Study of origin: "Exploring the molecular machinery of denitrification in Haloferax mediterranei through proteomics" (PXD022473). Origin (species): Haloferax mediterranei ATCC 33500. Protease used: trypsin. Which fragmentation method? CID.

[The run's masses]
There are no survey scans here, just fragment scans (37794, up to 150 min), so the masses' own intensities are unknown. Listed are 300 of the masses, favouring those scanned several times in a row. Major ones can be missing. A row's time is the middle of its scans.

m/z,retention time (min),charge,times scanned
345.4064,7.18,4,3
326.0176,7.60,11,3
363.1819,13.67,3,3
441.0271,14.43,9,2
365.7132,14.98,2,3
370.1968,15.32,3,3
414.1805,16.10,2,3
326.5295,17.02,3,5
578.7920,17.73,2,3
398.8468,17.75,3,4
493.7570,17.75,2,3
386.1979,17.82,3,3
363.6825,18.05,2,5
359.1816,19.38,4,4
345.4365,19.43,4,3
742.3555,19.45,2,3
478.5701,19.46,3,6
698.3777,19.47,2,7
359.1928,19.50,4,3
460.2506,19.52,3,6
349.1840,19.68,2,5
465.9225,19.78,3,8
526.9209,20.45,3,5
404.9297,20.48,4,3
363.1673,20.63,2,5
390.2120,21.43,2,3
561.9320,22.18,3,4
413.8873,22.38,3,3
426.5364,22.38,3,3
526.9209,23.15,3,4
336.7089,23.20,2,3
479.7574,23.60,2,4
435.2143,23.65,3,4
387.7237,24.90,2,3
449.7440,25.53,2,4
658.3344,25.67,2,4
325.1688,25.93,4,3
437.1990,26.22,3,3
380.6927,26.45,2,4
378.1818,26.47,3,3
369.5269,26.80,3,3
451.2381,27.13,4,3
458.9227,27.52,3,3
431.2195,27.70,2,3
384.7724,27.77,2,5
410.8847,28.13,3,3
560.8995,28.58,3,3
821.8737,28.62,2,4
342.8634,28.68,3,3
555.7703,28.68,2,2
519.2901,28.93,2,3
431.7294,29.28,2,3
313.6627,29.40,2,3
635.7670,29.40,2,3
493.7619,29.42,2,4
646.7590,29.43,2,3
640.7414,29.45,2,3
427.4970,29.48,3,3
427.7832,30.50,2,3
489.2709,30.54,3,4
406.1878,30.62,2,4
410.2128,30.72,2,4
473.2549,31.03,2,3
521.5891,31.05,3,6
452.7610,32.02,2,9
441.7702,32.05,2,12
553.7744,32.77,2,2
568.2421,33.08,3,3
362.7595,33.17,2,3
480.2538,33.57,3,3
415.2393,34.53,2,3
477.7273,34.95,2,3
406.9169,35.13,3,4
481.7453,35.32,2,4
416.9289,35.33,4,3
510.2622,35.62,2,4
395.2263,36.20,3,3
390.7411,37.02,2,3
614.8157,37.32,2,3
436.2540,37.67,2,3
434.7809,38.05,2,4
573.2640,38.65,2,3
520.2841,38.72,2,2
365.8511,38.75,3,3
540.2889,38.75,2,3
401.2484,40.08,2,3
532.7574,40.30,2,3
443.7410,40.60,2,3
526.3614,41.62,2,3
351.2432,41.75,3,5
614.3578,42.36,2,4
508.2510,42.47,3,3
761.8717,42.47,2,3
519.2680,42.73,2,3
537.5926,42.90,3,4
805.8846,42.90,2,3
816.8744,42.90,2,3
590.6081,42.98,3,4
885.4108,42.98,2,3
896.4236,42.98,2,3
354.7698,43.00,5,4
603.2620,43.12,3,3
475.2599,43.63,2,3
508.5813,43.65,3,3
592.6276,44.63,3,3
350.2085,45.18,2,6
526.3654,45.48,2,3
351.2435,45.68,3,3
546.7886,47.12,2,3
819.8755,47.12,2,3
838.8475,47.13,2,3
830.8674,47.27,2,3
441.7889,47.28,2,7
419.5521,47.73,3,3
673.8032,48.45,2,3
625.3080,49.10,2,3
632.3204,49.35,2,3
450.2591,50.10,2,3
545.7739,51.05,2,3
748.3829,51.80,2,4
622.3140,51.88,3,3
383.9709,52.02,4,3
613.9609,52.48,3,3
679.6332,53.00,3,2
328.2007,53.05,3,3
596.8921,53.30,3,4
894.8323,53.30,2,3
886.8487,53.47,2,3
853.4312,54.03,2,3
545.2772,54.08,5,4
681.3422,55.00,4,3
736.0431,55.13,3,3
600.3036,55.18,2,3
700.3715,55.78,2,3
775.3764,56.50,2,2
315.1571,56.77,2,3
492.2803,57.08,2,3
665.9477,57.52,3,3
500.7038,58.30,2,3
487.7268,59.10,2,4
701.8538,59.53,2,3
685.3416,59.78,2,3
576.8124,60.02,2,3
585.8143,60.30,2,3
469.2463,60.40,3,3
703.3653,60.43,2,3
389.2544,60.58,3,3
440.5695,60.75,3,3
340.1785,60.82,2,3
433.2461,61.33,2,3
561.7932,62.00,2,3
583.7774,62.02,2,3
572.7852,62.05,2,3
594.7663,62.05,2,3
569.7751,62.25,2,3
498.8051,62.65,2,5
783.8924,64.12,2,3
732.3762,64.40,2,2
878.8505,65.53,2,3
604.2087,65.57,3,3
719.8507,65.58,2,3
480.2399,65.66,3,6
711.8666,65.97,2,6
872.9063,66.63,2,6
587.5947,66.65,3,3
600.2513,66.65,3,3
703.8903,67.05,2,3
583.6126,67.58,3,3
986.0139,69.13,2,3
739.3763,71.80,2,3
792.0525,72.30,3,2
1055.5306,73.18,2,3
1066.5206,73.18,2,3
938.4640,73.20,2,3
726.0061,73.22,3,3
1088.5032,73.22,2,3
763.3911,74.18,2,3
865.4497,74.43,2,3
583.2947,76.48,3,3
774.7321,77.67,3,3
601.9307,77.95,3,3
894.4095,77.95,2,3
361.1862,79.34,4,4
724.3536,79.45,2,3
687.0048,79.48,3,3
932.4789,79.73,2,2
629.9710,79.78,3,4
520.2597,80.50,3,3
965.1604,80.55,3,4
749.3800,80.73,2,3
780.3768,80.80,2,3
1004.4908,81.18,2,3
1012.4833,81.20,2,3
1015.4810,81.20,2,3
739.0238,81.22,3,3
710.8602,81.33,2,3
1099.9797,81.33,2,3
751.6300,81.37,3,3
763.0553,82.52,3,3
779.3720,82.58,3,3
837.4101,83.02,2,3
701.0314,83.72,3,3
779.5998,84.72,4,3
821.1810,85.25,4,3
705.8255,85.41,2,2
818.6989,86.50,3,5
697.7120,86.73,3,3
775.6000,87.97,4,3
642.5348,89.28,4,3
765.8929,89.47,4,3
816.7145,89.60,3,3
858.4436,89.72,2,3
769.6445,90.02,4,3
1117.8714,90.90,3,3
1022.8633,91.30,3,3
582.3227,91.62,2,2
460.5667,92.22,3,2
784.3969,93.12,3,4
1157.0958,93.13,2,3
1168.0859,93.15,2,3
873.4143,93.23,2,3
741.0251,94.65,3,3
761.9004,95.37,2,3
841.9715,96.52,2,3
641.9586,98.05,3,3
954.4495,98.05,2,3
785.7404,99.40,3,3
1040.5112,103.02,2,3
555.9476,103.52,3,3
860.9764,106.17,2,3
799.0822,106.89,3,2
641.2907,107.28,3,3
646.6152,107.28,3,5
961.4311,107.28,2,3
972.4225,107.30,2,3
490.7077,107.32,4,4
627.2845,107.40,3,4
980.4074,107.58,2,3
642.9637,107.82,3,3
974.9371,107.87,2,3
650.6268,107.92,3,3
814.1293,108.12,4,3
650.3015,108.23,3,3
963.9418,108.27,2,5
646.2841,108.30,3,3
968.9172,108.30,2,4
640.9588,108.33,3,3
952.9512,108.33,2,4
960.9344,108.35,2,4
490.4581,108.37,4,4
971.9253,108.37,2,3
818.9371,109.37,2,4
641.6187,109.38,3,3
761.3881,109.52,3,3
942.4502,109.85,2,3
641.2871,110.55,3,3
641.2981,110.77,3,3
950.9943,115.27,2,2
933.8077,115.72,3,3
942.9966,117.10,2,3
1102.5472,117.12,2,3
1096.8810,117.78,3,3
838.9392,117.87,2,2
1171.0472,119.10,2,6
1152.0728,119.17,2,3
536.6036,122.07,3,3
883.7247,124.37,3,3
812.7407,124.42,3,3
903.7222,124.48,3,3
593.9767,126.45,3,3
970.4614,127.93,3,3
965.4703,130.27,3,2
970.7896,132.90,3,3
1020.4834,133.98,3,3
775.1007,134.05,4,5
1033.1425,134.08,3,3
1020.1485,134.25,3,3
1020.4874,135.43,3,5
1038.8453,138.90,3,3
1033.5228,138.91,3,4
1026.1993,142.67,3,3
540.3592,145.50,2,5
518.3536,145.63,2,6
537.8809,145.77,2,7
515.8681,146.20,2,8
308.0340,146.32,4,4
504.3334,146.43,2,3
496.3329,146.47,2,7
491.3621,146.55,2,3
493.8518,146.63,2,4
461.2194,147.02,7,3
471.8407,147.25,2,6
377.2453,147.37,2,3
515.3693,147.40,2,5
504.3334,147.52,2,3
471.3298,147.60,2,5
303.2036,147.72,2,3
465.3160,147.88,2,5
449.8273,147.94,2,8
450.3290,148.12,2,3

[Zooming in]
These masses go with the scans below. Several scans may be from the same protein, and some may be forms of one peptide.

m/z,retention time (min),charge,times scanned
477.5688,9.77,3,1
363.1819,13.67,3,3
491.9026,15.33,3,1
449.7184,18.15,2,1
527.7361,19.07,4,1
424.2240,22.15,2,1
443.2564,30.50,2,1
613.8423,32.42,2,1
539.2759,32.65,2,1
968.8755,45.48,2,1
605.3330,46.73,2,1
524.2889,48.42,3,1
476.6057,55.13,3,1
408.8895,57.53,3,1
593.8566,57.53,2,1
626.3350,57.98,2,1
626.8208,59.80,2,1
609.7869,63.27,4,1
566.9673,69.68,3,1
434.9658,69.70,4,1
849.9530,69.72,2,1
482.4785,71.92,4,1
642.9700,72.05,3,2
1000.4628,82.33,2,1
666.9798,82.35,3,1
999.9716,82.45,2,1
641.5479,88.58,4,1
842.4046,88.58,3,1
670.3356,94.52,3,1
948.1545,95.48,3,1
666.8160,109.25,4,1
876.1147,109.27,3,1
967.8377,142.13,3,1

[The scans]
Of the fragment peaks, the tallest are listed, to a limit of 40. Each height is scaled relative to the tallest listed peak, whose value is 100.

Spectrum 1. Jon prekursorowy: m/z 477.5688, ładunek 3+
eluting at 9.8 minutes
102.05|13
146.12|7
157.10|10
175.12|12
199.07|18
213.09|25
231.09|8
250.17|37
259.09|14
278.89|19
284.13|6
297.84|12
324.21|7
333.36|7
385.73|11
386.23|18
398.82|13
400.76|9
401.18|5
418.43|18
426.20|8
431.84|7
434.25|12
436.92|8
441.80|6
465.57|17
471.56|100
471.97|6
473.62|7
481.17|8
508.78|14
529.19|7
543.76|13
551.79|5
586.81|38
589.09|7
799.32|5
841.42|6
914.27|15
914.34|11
Match: EEASEDRDPVKR [0.90]
Identified fragments: 175.12 = y1 | 250.17 = y4++ | 385.73 = y6++ | 586.81 = y10++ | 259.09 = b2 | 799.32 = b7-H2O | 914.34 = b8-H2O | 102.05 = a1 | 471.56 = precursor-H2O+++ | 213.09 = int(DP) | 401.18 = int(EDR)

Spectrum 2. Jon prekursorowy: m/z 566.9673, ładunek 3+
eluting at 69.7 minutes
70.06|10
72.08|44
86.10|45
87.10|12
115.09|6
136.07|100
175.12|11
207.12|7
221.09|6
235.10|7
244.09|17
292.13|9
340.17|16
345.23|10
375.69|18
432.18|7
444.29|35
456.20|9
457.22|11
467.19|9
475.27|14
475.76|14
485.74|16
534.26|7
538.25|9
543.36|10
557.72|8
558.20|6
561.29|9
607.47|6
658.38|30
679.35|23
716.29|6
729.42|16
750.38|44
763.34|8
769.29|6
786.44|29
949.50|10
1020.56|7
Match: HVDDVIAYGADVVVAR [0.99]
Identified fragments: 175.12 = y1 | 345.23 = y3 | 444.29 = y4 | 543.36 = y5 | 658.38 = y6 | 729.42 = y7 | 786.44 = y8 | 949.50 = y9 | 475.27 = y9++ | 1020.56 = y10 | 467.19 = b4 | 679.35 = b6 | 340.17 = b6++ | 750.38 = b7 | 375.69 = b7++ | 457.22 = b8++ | 485.74 = b9++ | 561.29 = precursor-NH3+++ | 221.09 = int(YG) | 244.09 = int(GAD) | 292.13 = int(AYG) | 72.08 = V immonium | 86.10 = L/I immonium | 136.07 = Y immonium

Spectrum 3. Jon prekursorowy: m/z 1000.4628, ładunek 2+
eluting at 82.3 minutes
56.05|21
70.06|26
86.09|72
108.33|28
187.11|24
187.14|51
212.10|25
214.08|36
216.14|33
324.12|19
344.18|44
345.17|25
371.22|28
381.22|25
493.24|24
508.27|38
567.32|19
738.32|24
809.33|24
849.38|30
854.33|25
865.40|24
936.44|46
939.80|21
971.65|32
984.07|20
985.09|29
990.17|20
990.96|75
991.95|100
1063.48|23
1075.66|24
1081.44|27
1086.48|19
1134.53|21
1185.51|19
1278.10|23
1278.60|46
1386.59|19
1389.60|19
Match: EGLVVDHDAPLDDDWFR as its M+1 isotope [0.55]
Identified fragments: 508.27 = y3 | 738.32 = y5 | 1063.48 = y8 | 1134.53 = y9 | 1386.59 = y11 | 865.40 = b8 | 936.44 = b9 | 381.22 = b4-H2O | 990.96 = precursor-H2O++ | 70.06 = P immonium | 86.09 = L/I immonium

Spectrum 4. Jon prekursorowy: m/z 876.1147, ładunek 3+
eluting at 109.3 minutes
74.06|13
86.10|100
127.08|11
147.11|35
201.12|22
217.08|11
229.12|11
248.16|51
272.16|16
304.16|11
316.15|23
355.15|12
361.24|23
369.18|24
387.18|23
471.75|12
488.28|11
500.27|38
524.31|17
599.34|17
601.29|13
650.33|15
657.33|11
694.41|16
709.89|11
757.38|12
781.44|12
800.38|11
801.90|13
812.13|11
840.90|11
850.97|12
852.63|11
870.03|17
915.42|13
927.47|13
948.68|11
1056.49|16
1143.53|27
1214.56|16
Match: DLSALVQAELDSGLASDC(cam)SGLYITK [0.90]
Identified fragments: 147.11 = y1 | 74.06 = y1++ | 248.16 = y2 | 361.24 = y3 | 524.31 = y4 | 694.41 = y6 | 781.44 = y7 | 1056.49 = y9 | 1143.53 = y10 | 1214.56 = y11 | 229.12 = b2 | 316.15 = b3 | 387.18 = b4 | 500.27 = b5 | 599.34 = b6 | 927.47 = b9 | 369.18 = b4-H2O | 201.12 = a2 | 272.16 = int(LSA) | 86.10 = L/I immonium

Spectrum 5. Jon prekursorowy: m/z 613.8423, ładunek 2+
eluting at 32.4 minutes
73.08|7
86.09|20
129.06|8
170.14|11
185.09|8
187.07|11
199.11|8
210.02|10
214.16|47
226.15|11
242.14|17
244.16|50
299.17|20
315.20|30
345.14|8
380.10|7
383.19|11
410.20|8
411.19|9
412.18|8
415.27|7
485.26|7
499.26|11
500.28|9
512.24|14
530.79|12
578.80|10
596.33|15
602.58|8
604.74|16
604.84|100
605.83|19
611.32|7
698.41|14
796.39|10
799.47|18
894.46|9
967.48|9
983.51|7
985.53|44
Match: QIGETGQVVAPK [0.90]
Identified fragments: 244.16 = y2 | 315.20 = y3 | 698.41 = y7 | 799.47 = y8 | 985.53 = y10 | 242.14 = b2 | 299.17 = b3 | 983.51 = b10 | 410.20 = b4-H2O | 411.19 = b4-NH3 | 512.24 = b5-NH3 | 796.39 = b8-NH3 | 894.46 = b9-H2O | 214.16 = a2 | 604.84 = precursor-H2O++ | 187.07 = int(GE) | 86.09 = L/I immonium

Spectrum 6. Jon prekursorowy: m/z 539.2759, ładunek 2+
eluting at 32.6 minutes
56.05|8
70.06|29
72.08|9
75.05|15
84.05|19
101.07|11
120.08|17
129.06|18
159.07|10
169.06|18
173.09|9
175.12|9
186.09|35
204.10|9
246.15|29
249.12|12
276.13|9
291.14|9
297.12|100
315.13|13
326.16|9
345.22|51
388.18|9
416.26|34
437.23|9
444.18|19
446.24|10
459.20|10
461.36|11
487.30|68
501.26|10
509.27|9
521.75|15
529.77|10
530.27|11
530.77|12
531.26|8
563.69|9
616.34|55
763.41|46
Match: EGQFEAAVAR [0.90]
Identified fragments: 175.12 = y1 | 246.15 = y2 | 345.22 = y3 | 416.26 = y4 | 487.30 = y5 | 616.34 = y6 | 763.41 = y7 | 446.24 = y8++ | 315.13 = b3 | 437.23 = y8-H2O++ | 169.06 = b2-H2O | 297.12 = b3-H2O | 444.18 = b4-H2O | 530.27 = precursor-H2O++ | 276.13 = int(QF) | 72.08 = V immonium | 84.05 = E-H2O immonium | 530.77 = precursor-H2O++ iso1

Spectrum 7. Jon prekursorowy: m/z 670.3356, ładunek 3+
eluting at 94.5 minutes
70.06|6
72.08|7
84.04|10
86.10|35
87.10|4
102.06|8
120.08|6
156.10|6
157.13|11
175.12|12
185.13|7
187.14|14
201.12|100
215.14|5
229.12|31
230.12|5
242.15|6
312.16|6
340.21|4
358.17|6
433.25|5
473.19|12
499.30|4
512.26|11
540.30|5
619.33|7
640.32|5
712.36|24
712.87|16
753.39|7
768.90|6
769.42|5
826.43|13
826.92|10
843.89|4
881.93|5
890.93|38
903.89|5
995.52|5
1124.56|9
Match: DIEDLGELEEILQAEHR [0.99]
Identified fragments: 175.12 = y1 | 512.26 = y4 | 640.32 = y5 | 753.39 = y6 | 995.52 = y8 | 1124.56 = y9 | 619.33 = y10++ | 712.36 = y12++ | 768.90 = y13++ | 826.43 = y14++ | 890.93 = y15++ | 229.12 = b2 | 358.17 = b3 | 473.19 = b4 | 881.93 = y15-H2O++ | 201.12 = a2 | 242.15 = int(LQ) | 84.04 = E-H2O immonium | 86.10 = L/I immonium | 102.06 = E immonium

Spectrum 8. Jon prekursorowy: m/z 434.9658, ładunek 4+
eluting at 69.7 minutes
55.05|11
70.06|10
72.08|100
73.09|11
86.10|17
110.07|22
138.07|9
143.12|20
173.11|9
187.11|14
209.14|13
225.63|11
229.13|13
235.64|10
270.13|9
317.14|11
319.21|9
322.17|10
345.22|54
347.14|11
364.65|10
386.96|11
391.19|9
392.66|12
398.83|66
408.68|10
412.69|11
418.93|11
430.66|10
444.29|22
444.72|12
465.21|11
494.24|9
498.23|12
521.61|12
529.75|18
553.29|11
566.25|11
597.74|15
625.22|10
Match: HVDDVIAYGADVVVAR, carrying a potassium ion in place of a proton (+37.956 Da) at an undetermined site [0.40]
Identified fragments: 345.22 = y3 | 173.11 = y3++ | 444.29 = y4 | 494.24 = y9++ | 529.75 = y10++ | 566.25 = b5 | 597.74 = b11++ | 229.13 = y2-NH3 | 209.14 = a2 | 72.08 = V immonium | 86.10 = L/I immonium | 110.07 = H immonium | 73.09 = V immonium iso1

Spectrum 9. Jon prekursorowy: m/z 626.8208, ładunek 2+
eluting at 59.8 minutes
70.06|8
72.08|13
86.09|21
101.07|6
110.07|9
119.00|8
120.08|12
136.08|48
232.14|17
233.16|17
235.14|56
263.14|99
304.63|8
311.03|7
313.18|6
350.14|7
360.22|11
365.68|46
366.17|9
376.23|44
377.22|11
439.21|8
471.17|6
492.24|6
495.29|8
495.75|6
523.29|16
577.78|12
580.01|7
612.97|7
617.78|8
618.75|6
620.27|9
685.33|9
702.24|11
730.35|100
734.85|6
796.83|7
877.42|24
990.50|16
Match: YVLFPATNN(deam)GR [0.45]
Identified fragments: 232.14 = y2 | 730.35 = y7 | 365.68 = y7++ | 877.42 = y8 | 439.21 = y8++ | 990.50 = y9 | 495.75 = y9++ | 263.14 = b2 | 376.23 = b3 | 523.29 = b4 | 235.14 = a2 | 70.06 = P immonium | 72.08 = V immonium | 86.09 = L/I immonium | 120.08 = F immonium | 136.08 = Y immonium

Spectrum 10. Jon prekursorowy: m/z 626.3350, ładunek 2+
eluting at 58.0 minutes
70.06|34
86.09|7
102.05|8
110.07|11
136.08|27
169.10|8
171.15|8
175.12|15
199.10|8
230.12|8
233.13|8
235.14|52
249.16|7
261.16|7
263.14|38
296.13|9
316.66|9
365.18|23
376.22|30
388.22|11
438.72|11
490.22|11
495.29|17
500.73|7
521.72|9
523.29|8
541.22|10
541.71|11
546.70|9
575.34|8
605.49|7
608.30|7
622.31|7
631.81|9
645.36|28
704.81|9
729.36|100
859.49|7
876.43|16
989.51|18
Match: YVLFPATNNGR [0.90]
Identified fragments: 175.12 = y1 | 316.66 = y6++ | 729.36 = y7 | 365.18 = y7++ | 876.43 = y8 | 438.72 = y8++ | 989.51 = y9 | 263.14 = b2 | 376.22 = b3 | 523.29 = b4 | 235.14 = a2 | 495.29 = a4 | 169.10 = int(PA) | 261.16 = int(LF) | 70.06 = P immonium | 86.09 = L/I immonium | 136.08 = Y immonium

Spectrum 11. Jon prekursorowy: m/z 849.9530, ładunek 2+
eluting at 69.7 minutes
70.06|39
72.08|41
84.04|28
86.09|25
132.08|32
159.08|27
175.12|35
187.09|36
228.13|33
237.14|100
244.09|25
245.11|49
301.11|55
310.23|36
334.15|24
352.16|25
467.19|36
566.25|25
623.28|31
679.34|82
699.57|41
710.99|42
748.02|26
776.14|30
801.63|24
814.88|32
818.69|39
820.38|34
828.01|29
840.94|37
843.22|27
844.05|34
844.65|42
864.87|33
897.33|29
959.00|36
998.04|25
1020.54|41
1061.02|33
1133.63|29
The same neutral mass as scan 2, at another charge and at about the same time. The peaks in common include scan 2's b4, b6, y1 and y10.
Match: HVDDVIAYGADVVVAR [0.90]
Identified fragments: 175.12 = y1 | 1020.54 = y10 | 1133.63 = y11 | 237.14 = b2 | 352.16 = b3 | 467.19 = b4 | 566.25 = b5 | 679.34 = b6 | 334.15 = b3-H2O | 840.94 = precursor-H2O++ | 244.09 = int(GAD) | 72.08 = V immonium | 86.09 = L/I immonium

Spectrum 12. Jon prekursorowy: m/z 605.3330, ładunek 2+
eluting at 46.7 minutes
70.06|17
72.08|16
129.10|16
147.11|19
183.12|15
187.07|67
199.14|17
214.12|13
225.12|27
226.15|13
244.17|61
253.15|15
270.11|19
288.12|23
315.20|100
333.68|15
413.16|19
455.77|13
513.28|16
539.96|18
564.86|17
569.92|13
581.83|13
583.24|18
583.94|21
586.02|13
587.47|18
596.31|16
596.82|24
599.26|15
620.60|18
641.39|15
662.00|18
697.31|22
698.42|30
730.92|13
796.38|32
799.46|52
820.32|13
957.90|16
Relative to scan 5, this peptide measures about 17.02 Da lighter. Shared peaks include that scan's y2, y3, y7 and y8. Moved by the same mass: that scan's b2 to 225.12.
Match: (pyro)-QIGETGQVVAPK [0.99]
Identified fragments: 147.11 = y1 | 244.17 = y2 | 315.20 = y3 | 641.39 = y6 | 698.42 = y7 | 799.46 = y8 | 225.12 = b2 | 697.31 = b7 | 796.38 = b8 | 129.10 = y1-H2O | 596.82 = precursor-NH3++ | 187.07 = int(GE) | 288.12 = int(GET) | 70.06 = P immonium | 72.08 = V immonium

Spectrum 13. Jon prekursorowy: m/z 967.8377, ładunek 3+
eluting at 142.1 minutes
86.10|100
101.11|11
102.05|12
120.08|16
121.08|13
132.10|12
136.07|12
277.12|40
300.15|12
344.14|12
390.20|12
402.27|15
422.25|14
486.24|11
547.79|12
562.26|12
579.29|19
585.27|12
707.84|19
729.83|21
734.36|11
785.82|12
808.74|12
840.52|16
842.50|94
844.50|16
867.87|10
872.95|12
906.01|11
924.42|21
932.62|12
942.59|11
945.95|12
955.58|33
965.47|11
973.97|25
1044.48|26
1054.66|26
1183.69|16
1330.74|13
Match: IRDFSDYFIEGDLFEVLPELTAALK [0.90]
Identified fragments: 402.27 = y4 | 842.50 = y8 | 955.58 = y9 | 1054.66 = y10 | 1183.69 = y11 | 1330.74 = y12 | 734.36 = b6 | 1044.48 = b8 | 579.29 = b9++ | 729.83 = b12++ | 924.42 = b15++ | 973.97 = b16++ | 965.47 = b16-NH3++ | 277.12 = int(FE) | 390.20 = int(FIE) | 86.10 = L/I immonium | 101.11 = K immonium | 120.08 = F immonium | 136.07 = Y immonium

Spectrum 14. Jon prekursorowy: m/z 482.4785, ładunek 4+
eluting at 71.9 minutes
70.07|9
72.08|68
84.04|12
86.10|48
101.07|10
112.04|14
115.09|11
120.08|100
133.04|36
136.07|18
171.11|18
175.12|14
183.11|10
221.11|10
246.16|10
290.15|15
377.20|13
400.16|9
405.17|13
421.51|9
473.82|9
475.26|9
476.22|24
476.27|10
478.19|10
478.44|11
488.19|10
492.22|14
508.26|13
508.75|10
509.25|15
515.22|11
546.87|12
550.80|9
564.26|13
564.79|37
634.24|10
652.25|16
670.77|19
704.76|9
Match: FQHKPFTEIFC(cam)DMAR [0.99]
Identified fragments: 175.12 = y1 | 246.16 = y2 | 377.20 = y3 | 492.22 = y4 | 652.25 = y5 | 400.16 = y6++ | 508.26 = b8++ | 564.79 = b9++ | 634.24 = y5-H2O | 70.07 = P immonium | 84.04 = E-H2O immonium | 86.10 = L/I immonium | 120.08 = F immonium | 133.04 = C(cam) immonium

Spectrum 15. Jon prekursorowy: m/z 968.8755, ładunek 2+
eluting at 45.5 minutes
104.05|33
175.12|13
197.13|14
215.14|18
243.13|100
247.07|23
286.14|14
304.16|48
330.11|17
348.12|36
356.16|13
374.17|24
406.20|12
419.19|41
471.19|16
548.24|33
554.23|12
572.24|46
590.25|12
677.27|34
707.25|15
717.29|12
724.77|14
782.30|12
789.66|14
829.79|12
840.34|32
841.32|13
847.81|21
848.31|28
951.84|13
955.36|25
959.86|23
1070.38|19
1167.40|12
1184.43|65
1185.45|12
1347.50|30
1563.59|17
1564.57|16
Match: ELMDTYNDDYEEDER [0.99]
Identified fragments: 175.12 = y1 | 304.16 = y2 | 419.19 = y3 | 548.24 = y4 | 677.27 = y5 | 840.34 = y6 | 955.36 = y7 | 1070.38 = y8 | 1184.43 = y9 | 1347.50 = y10 | 724.77 = y11++ | 1563.59 = y12 | 782.30 = y12++ | 847.81 = y13++ | 243.13 = b2 | 374.17 = b3 | 590.25 = b5 | 1167.40 = y9-NH3 | 356.16 = b3-H2O | 471.19 = b4-H2O | 572.24 = b5-H2O | 215.14 = a2 | 959.86 = precursor-H2O++ | 247.07 = int(MD) | 330.11 = int(MDT-H2O) | 348.12 = int(MDT) | 104.05 = M immonium | 848.31 = y13++ iso1

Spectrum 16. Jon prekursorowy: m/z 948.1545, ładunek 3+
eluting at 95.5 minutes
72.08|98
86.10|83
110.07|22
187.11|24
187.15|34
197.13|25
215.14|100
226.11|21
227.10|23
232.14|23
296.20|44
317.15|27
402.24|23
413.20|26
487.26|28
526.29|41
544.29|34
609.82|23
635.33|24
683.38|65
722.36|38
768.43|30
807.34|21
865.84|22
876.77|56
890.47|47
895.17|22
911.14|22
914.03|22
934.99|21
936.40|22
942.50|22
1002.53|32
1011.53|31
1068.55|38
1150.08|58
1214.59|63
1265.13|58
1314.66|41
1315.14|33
Match: ITVTEYDQLDEGIDLTGHEVIVAVGR [0.90]
Identified fragments: 232.14 = y2 | 402.24 = y4 | 683.38 = y13++ | 768.43 = y15++ | 890.47 = y17++ | 1068.55 = y20++ | 1150.08 = y21++ | 1214.59 = y22++ | 1265.13 = y23++ | 1314.66 = y24++ | 876.77 = y24+++ | 215.14 = b2 | 544.29 = b5 | 1002.53 = y19-NH3++ | 197.13 = b2-H2O | 296.20 = b3-H2O | 526.29 = b5-H2O | 187.15 = a2 | 942.50 = precursor-NH3+++ | 72.08 = V immonium | 86.10 = L/I immonium | 110.07 = H immonium

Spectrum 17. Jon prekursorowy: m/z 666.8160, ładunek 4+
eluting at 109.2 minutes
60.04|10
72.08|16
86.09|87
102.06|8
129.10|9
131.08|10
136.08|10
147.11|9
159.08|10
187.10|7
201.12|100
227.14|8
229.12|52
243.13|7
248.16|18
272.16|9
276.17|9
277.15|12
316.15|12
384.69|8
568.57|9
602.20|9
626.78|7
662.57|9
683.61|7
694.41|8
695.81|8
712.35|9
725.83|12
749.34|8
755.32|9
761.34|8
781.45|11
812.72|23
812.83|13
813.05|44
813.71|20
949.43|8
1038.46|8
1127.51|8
Match: DLSALVQAELDSGLASDC(cam)SGLYITK with a potassium ion in place of a proton (+37.956 Da); the site is not settled [0.40]
Identified fragments: 147.11 = y1 | 248.16 = y2 | 694.41 = y6 | 781.45 = y7 | 626.78 = y11++ | 755.32 = y14++ | 229.12 = b2 | 316.15 = b3 | 129.10 = y1-H2O | 201.12 = a2 | 662.57 = precursor-NH3++++ | 243.13 = int(EL) | 272.16 = int(LSA) | 60.04 = S immonium | 72.08 = V immonium | 86.09 = L/I immonium | 136.08 = Y immonium

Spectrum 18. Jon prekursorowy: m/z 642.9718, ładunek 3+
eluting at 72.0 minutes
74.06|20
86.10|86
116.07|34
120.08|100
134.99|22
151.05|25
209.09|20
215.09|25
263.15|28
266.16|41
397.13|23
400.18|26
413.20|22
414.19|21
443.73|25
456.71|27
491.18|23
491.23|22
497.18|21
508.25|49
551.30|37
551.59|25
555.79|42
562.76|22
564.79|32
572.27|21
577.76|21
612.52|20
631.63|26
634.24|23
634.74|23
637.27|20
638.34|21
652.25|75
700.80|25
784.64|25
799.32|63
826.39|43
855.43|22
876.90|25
Same neutral mass as scan 14, at another charge and at about the same time. Recurring here: that scan's b8++, b9++ and y5.
Match: FQHKPFTEIFC(cam)DMAR [0.99]
Identified fragments: 652.25 = y5 | 799.32 = y6 | 456.71 = y7++ | 826.39 = y13++ | 413.20 = b3 | 638.34 = b5 | 443.73 = b7++ | 508.25 = b8++ | 564.79 = b9++ | 876.90 = b14++ | 634.24 = y5-H2O | 555.79 = b9-H2O++ | 266.16 = int(HK) | 74.06 = T immonium | 86.10 = L/I immonium | 120.08 = F immonium

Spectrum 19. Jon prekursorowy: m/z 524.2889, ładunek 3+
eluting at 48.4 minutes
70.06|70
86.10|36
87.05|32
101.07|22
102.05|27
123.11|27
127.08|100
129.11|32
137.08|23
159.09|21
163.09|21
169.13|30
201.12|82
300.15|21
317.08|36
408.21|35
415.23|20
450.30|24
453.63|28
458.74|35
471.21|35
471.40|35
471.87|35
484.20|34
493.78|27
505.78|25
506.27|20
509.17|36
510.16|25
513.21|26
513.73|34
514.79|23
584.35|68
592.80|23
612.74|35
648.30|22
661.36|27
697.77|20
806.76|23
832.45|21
Match: EVISNPVKTGVAGEK(carb) [0.30]
Identified fragments: 832.45 = y8 | 514.79 = y10++ | 408.21 = y8-NH3++ | 505.78 = y10-H2O++ | 102.05 = a1 | 201.12 = a2 | 70.06 = P immonium | 86.10 = L/I immonium

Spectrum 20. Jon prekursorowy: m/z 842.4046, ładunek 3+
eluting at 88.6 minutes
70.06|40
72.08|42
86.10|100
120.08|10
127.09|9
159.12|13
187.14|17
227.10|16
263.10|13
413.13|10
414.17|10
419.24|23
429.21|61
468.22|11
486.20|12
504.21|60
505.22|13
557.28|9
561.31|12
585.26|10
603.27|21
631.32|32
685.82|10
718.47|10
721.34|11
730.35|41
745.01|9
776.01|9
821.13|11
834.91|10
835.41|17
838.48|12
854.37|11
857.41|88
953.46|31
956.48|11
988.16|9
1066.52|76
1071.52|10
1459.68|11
Match: EFHPQGASVIPGSFDVPEPDPFR [0.90]
Identified fragments: 419.24 = y3 | 631.32 = y5 | 857.41 = y7 | 429.21 = y7++ | 956.48 = y8 | 1071.52 = y9 | 1459.68 = y13 | 730.35 = y13++ | 414.17 = b3 | 854.37 = b8 | 953.46 = b9 | 1066.52 = b10 | 834.91 = b16++ | 721.34 = y13-H2O++ | 468.22 = b9-H2O++ | 227.10 = int(PE) | 263.10 = int(FD) | 504.21 = int(PGSFD) | 70.06 = P immonium | 72.08 = V immonium | 86.10 = L/I immonium | 120.08 = F immonium | 835.41 = b16++ iso1

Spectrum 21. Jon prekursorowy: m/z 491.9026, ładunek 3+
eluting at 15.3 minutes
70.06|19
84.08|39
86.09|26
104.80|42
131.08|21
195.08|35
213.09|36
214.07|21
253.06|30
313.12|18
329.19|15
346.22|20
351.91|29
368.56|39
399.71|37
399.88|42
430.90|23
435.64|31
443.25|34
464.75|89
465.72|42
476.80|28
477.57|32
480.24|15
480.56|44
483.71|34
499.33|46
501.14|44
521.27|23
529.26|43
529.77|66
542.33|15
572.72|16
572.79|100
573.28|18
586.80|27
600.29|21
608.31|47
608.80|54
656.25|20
Match: EEASEDRDPVK(carb)R [0.85]
Identified fragments: 346.22 = y2 | 542.33 = y4 | 329.19 = y5++ | 464.75 = y7++ | 572.79 = y9++ | 608.31 = y10++ | 70.06 = P immonium

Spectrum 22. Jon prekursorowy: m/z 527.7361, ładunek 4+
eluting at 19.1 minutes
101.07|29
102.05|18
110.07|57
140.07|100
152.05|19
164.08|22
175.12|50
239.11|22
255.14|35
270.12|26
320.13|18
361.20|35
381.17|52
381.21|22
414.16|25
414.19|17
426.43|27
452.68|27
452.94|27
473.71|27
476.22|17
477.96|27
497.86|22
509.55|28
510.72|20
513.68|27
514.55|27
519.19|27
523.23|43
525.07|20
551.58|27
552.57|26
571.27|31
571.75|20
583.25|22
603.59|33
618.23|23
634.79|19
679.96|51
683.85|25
Match: none found

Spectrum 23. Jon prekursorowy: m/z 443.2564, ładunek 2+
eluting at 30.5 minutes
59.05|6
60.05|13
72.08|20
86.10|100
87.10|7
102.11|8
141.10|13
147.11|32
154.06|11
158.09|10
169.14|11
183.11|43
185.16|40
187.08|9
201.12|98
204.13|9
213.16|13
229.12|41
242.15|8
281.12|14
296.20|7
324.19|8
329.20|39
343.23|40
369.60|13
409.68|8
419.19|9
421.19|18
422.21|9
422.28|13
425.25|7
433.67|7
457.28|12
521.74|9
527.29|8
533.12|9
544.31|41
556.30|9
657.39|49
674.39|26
Match: EVISNPVK [0.98]
Identified fragments: 147.11 = y1 | 343.23 = y3 | 457.28 = y4 | 544.31 = y5 | 657.39 = y6 | 329.20 = y6++ | 229.12 = b2 | 527.29 = y5-NH3 | 324.19 = b3-H2O | 201.12 = a2 | 185.16 = int(VI-CO) | 213.16 = int(VI) | 72.08 = V immonium | 86.10 = L/I immonium

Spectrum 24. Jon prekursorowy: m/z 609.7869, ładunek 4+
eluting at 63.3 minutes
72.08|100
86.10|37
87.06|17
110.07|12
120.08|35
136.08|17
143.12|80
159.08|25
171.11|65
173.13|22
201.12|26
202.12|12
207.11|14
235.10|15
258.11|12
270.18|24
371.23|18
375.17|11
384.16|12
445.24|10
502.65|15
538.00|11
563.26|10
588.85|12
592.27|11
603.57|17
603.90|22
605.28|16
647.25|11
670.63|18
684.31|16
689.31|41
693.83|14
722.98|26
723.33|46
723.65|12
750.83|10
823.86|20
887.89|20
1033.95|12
Match: GIVTGSFQFDGHVEQYTHEER [0.90]
Identified fragments: 823.86 = y13++ | 887.89 = y14++ | 592.27 = y14+++ | 689.31 = y17+++ | 722.98 = y18+++ | 171.11 = b2 | 270.18 = b3 | 371.23 = b4 | 684.31 = y11-NH3++ | 143.12 = a2 | 605.28 = precursor-H2O++++ | 159.08 = int(TG) | 173.13 = int(VT-CO) | 201.12 = int(VT) | 258.11 = int(EQ) | 72.08 = V immonium | 86.10 = L/I immonium | 110.07 = H immonium | 120.08 = F immonium | 136.08 = Y immonium

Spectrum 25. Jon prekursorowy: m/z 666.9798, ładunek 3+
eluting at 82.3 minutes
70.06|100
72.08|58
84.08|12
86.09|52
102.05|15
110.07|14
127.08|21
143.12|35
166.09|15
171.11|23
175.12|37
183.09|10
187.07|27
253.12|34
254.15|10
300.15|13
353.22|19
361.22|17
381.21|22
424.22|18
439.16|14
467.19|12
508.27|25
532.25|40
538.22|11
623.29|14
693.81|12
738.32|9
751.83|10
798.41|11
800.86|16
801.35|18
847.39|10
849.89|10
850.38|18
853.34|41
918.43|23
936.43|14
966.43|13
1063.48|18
Match: EGLVVDHDAPLDDDWFR [0.99]
Identified fragments: 175.12 = y1 | 508.27 = y3 | 623.29 = y4 | 738.32 = y5 | 853.34 = y6 | 966.43 = y7 | 1063.48 = y8 | 532.25 = y8++ | 693.81 = y11++ | 800.86 = y13++ | 850.38 = y14++ | 187.07 = b2 | 300.15 = b3 | 936.43 = b9 | 381.21 = b4-H2O | 847.39 = b8-H2O | 918.43 = b9-H2O | 102.05 = a1 | 143.12 = int(GL-CO) | 171.11 = int(GL) | 439.16 = int(DHDA) | 70.06 = P immonium | 72.08 = V immonium | 86.09 = L/I immonium | 110.07 = H immonium | 801.35 = y13++ iso1

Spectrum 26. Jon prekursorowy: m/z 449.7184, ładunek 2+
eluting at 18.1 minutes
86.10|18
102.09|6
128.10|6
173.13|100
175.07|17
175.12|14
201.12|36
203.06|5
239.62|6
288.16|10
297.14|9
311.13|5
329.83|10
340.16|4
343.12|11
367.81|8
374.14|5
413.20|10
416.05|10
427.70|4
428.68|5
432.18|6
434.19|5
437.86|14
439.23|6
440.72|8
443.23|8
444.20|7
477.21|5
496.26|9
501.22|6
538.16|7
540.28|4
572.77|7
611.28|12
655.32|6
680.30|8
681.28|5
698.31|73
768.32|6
Match: SLSDGTYR [0.99]
Identified fragments: 175.12 = y1 | 439.23 = y3 | 496.26 = y4 | 611.28 = y5 | 698.31 = y6 | 201.12 = b2 | 288.16 = b3 | 239.62 = y4-H2O++ | 297.14 = y5-H2O++ | 680.30 = y6-H2O | 681.28 = y6-NH3 | 173.13 = a2 | 86.10 = L/I immonium

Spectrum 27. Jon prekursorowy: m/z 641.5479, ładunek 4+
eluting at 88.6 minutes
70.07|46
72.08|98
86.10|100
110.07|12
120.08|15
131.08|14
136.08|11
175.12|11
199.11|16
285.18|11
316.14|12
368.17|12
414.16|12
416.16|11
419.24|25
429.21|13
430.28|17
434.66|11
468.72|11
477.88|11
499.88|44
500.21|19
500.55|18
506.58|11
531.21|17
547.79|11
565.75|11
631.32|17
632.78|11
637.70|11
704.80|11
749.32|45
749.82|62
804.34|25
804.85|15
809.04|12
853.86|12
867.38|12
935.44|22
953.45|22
Match: EFHPQGASVIPGSFDVPEPDPFR, carrying a potassium ion in place of a proton (+37.956 Da) at an undetermined site [0.40]
Identified fragments: 175.12 = y1 | 419.24 = y3 | 631.32 = y5 | 429.21 = y7++ | 749.32 = y13++ | 953.45 = b9 | 804.34 = b15++ | 935.44 = b9-H2O | 468.72 = b9-NH3++ | 70.07 = P immonium | 72.08 = V immonium | 86.10 = L/I immonium | 110.07 = H immonium | 120.08 = F immonium | 749.82 = y13++ iso1

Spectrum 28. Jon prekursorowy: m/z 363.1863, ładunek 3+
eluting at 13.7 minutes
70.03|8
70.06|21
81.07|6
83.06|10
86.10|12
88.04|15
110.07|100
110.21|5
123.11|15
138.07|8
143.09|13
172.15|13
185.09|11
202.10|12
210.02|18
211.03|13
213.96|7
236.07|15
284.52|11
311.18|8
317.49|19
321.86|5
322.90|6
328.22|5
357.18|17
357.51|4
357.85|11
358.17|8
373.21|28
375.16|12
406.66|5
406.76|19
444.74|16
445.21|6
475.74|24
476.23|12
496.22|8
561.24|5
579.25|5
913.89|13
Match: HPDLDHPTR [0.40]
Identified fragments: 373.21 = y3 | 475.74 = y8++ | 358.17 = b6++ | 445.21 = b4-H2O | 357.18 = precursor-H2O+++ | 357.51 = precursor-NH3+++ | 70.06 = P immonium | 86.10 = L/I immonium | 88.04 = D immonium | 110.07 = H immonium

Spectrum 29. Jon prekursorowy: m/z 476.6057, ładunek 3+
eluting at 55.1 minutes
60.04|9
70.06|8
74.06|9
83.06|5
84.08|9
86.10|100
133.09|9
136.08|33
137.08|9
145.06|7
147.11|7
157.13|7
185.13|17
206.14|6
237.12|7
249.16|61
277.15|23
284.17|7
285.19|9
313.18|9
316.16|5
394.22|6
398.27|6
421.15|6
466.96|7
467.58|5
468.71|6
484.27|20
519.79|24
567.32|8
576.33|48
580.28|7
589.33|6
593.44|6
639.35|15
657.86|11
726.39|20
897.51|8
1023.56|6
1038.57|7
Match: LYIAAGISGAVQHK [0.99]
Identified fragments: 147.11 = y1 | 284.17 = y2 | 639.35 = y6 | 726.39 = y7 | 484.27 = y10++ | 1038.57 = y11 | 519.79 = y11++ | 576.33 = y12++ | 657.86 = y13++ | 277.15 = b2 | 589.33 = b6 | 394.22 = y3-H2O | 567.32 = y12-H2O++ | 249.16 = a2 | 157.13 = int(IA-CO) | 185.13 = int(IA) | 313.18 = int(IAAG) | 60.04 = S immonium | 84.08 = K-NH3 immonium | 86.10 = L/I immonium | 136.08 = Y immonium

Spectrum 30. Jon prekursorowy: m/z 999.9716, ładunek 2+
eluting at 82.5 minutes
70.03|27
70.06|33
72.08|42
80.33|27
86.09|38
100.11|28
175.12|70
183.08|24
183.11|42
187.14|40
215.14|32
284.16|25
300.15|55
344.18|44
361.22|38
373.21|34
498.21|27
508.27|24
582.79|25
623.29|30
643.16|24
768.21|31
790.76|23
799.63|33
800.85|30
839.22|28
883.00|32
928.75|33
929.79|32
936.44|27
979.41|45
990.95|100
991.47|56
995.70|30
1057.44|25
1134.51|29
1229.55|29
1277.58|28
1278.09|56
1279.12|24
Same neutral mass as scan 25, at another charge and at about the same time. The peaks in common include scan 25's b3, b9, y1, y3, y4 and y13++.
Match: EGLVVDHDAPLDDDWFR [0.90]
Identified fragments: 175.12 = y1 | 508.27 = y3 | 623.29 = y4 | 1134.51 = y9 | 800.85 = y13++ | 300.15 = b3 | 936.44 = b9 | 990.95 = precursor-H2O++ | 70.06 = P immonium | 72.08 = V immonium | 86.09 = L/I immonium

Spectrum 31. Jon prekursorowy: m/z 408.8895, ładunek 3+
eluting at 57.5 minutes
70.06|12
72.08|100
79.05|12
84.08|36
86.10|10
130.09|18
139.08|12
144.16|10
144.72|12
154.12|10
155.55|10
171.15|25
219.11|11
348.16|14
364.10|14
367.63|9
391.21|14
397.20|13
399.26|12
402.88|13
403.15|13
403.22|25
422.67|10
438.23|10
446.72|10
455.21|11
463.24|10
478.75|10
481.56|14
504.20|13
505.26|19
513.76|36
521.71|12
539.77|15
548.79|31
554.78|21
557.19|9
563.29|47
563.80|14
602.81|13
Match: no peptide assigned

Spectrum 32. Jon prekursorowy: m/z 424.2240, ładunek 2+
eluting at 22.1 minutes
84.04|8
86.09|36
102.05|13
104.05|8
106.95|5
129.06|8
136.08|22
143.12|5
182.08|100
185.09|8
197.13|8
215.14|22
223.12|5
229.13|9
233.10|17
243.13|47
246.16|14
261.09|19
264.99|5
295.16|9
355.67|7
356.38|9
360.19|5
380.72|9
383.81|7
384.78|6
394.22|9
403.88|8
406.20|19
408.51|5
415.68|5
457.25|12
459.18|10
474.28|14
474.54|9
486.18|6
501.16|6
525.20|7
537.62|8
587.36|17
Match: EMLGK(carb)AR [0.90]
Identified fragments: 246.16 = y2 | 474.28 = y4 | 587.36 = y5 | 261.09 = b2 | 229.13 = y2-NH3 | 457.25 = y4-NH3 | 102.05 = a1 | 233.10 = a2 | 86.09 = L/I immonium | 104.05 = M immonium

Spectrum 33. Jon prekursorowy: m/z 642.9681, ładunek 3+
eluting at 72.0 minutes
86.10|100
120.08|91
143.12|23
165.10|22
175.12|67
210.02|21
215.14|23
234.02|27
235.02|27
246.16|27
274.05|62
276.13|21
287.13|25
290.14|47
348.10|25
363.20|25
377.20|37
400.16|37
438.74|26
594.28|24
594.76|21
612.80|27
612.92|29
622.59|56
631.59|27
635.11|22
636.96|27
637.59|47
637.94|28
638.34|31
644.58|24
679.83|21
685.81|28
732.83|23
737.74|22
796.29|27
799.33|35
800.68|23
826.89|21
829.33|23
Same neutral mass as scan 14, in a different charge state and at about the same time. Shared peaks include that scan's y1, y2, y3 and y6++.
Match: FQHKPFTEIFC(cam)DMAR [0.90]
Identified fragments: 175.12 = y1 | 246.16 = y2 | 377.20 = y3 | 400.16 = y6++ | 638.34 = b5 | 86.10 = L/I immonium | 120.08 = F immonium

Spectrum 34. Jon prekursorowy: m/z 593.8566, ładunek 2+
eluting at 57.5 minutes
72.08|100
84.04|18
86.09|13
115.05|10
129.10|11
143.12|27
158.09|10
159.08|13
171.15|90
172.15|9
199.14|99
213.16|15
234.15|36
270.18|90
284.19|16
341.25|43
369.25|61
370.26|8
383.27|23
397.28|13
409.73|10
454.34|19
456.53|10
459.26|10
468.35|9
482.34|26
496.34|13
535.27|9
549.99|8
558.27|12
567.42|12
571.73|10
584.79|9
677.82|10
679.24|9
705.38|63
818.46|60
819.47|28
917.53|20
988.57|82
Match: VVAVLIGSDVSK [0.99]
Identified fragments: 234.15 = y2 | 535.27 = y5 | 705.38 = y7 | 818.46 = y8 | 409.73 = y8++ | 917.53 = y9 | 459.26 = y9++ | 988.57 = y10 | 199.14 = b2 | 270.18 = b3 | 369.25 = b4 | 482.34 = b5 | 129.10 = y1-H2O | 171.15 = a2 | 341.25 = a4 | 454.34 = a5 | 213.16 = int(VL) | 383.27 = int(VAVL) | 397.28 = int(AVLI) | 72.08 = V immonium | 86.09 = L/I immonium

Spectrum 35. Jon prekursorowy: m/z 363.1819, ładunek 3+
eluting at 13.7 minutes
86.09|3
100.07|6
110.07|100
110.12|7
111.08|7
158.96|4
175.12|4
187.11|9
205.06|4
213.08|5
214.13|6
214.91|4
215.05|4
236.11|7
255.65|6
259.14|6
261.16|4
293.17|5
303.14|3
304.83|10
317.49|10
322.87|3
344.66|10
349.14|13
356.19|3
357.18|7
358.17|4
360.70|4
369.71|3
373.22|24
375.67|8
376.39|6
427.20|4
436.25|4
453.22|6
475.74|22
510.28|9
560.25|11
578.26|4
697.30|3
Match: HPDLDHPTR [0.99]
Identified fragments: 175.12 = y1 | 373.22 = y3 | 187.11 = y3++ | 510.28 = y4 | 255.65 = y4++ | 427.20 = y7++ | 475.74 = y8++ | 317.49 = y8+++ | 578.26 = b5 | 358.17 = b6++ | 259.14 = y2-NH3 | 356.19 = y3-NH3 | 360.70 = y6-H2O++ | 560.25 = b5-H2O | 697.30 = b6-H2O | 357.18 = precursor-H2O+++ | 86.09 = L/I immonium | 110.07 = H immonium

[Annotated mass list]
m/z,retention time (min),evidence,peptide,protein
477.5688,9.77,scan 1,EEASEDRDPVKR,etfA1
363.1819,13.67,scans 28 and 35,HPDLDHPTR,etfA1
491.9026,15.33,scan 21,EEASEDRDPVK(carb)R,etfA1
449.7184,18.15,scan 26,SLSDGTYR,etfA1
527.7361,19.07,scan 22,unknown,-
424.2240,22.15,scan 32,EMLGK(carb)AR,etfA1
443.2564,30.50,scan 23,EVISNPVK,etfA1
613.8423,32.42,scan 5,QIGETGQVVAPK,etfA1
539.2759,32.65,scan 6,EGQFEAAVAR,etfA1
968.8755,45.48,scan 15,ELMDTYNDDYEEDER,etfA1
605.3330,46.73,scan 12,(pyro)-QIGETGQVVAPK,etfA1
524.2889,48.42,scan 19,EVISNPVKTGVAGEK(carb) (only a guess),"etfA1, if the peptide is right"
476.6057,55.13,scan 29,LYIAAGISGAVQHK,etfA1
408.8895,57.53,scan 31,unknown,-
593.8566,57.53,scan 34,VVAVLIGSDVSK,etfA1
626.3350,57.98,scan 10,YVLFPATNNGR,etfA1
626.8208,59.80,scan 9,YVLFPATNN(deam)GR (only a guess),"etfA1, if the peptide is right"
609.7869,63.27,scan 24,GIVTGSFQFDGHVEQYTHEER,etfA1
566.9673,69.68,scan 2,HVDDVIAYGADVVVAR,etfA1
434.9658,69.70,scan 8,"HVDDVIAYGADVVVAR plus a potassium ion in place of a proton (+37.956 Da), site not determined (only a guess)","etfA1, if the peptide is right"
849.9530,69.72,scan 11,HVDDVIAYGADVVVAR,etfA1
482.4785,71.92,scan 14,FQHKPFTEIFC(cam)DMAR,etfA1
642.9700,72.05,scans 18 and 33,FQHKPFTEIFC(cam)DMAR,etfA1
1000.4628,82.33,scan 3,EGLVVDHDAPLDDDWFR as its M+1 isotope (uncertain),"etfA1, if the peptide is right"
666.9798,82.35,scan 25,EGLVVDHDAPLDDDWFR,etfA1
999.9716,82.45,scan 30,EGLVVDHDAPLDDDWFR,etfA1
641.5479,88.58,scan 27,EFHPQGASVIPGSFDVPEPDPFR with a potassium ion in place of a proton (+37.956 Da) (unlocalised) (only a guess),"etfA1, if the peptide is right"
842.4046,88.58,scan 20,EFHPQGASVIPGSFDVPEPDPFR,etfA1
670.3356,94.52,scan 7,DIEDLGELEEILQAEHR,etfA1
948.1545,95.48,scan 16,ITVTEYDQLDEGIDLTGHEVIVAVGR,etfA1
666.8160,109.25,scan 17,"DLSALVQAELDSGLASDC(cam)SGLYITK and a potassium ion in place of a proton (+37.956 Da), position not fixed by the fragments (only a guess)","etfA1, if the peptide is right"
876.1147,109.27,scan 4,DLSALVQAELDSGLASDC(cam)SGLYITK,etfA1
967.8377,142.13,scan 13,IRDFSDYFIEGDLFEVLPELTAALK,etfA1

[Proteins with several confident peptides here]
- Scans 1, 2, 4, 5, 6, 7, 10, 11, 12, 13, 14, 15, 16, 18, 20, 21, 23, 24, 25, 26, 29, 30, 32, 33, 34 and 35: 20 peptides of Electron transfer flavoprotein alpha subunit (etfA1, I3R858). These scans cover residues 20-36, 97-108, 138-146, 153-160, 179-228, 236-250, 276-319, 357-422, 452-498 and 518-552 of its 594 residues. Scans 3, 8, 9, 17, 19, 27 and 28 may belong here too.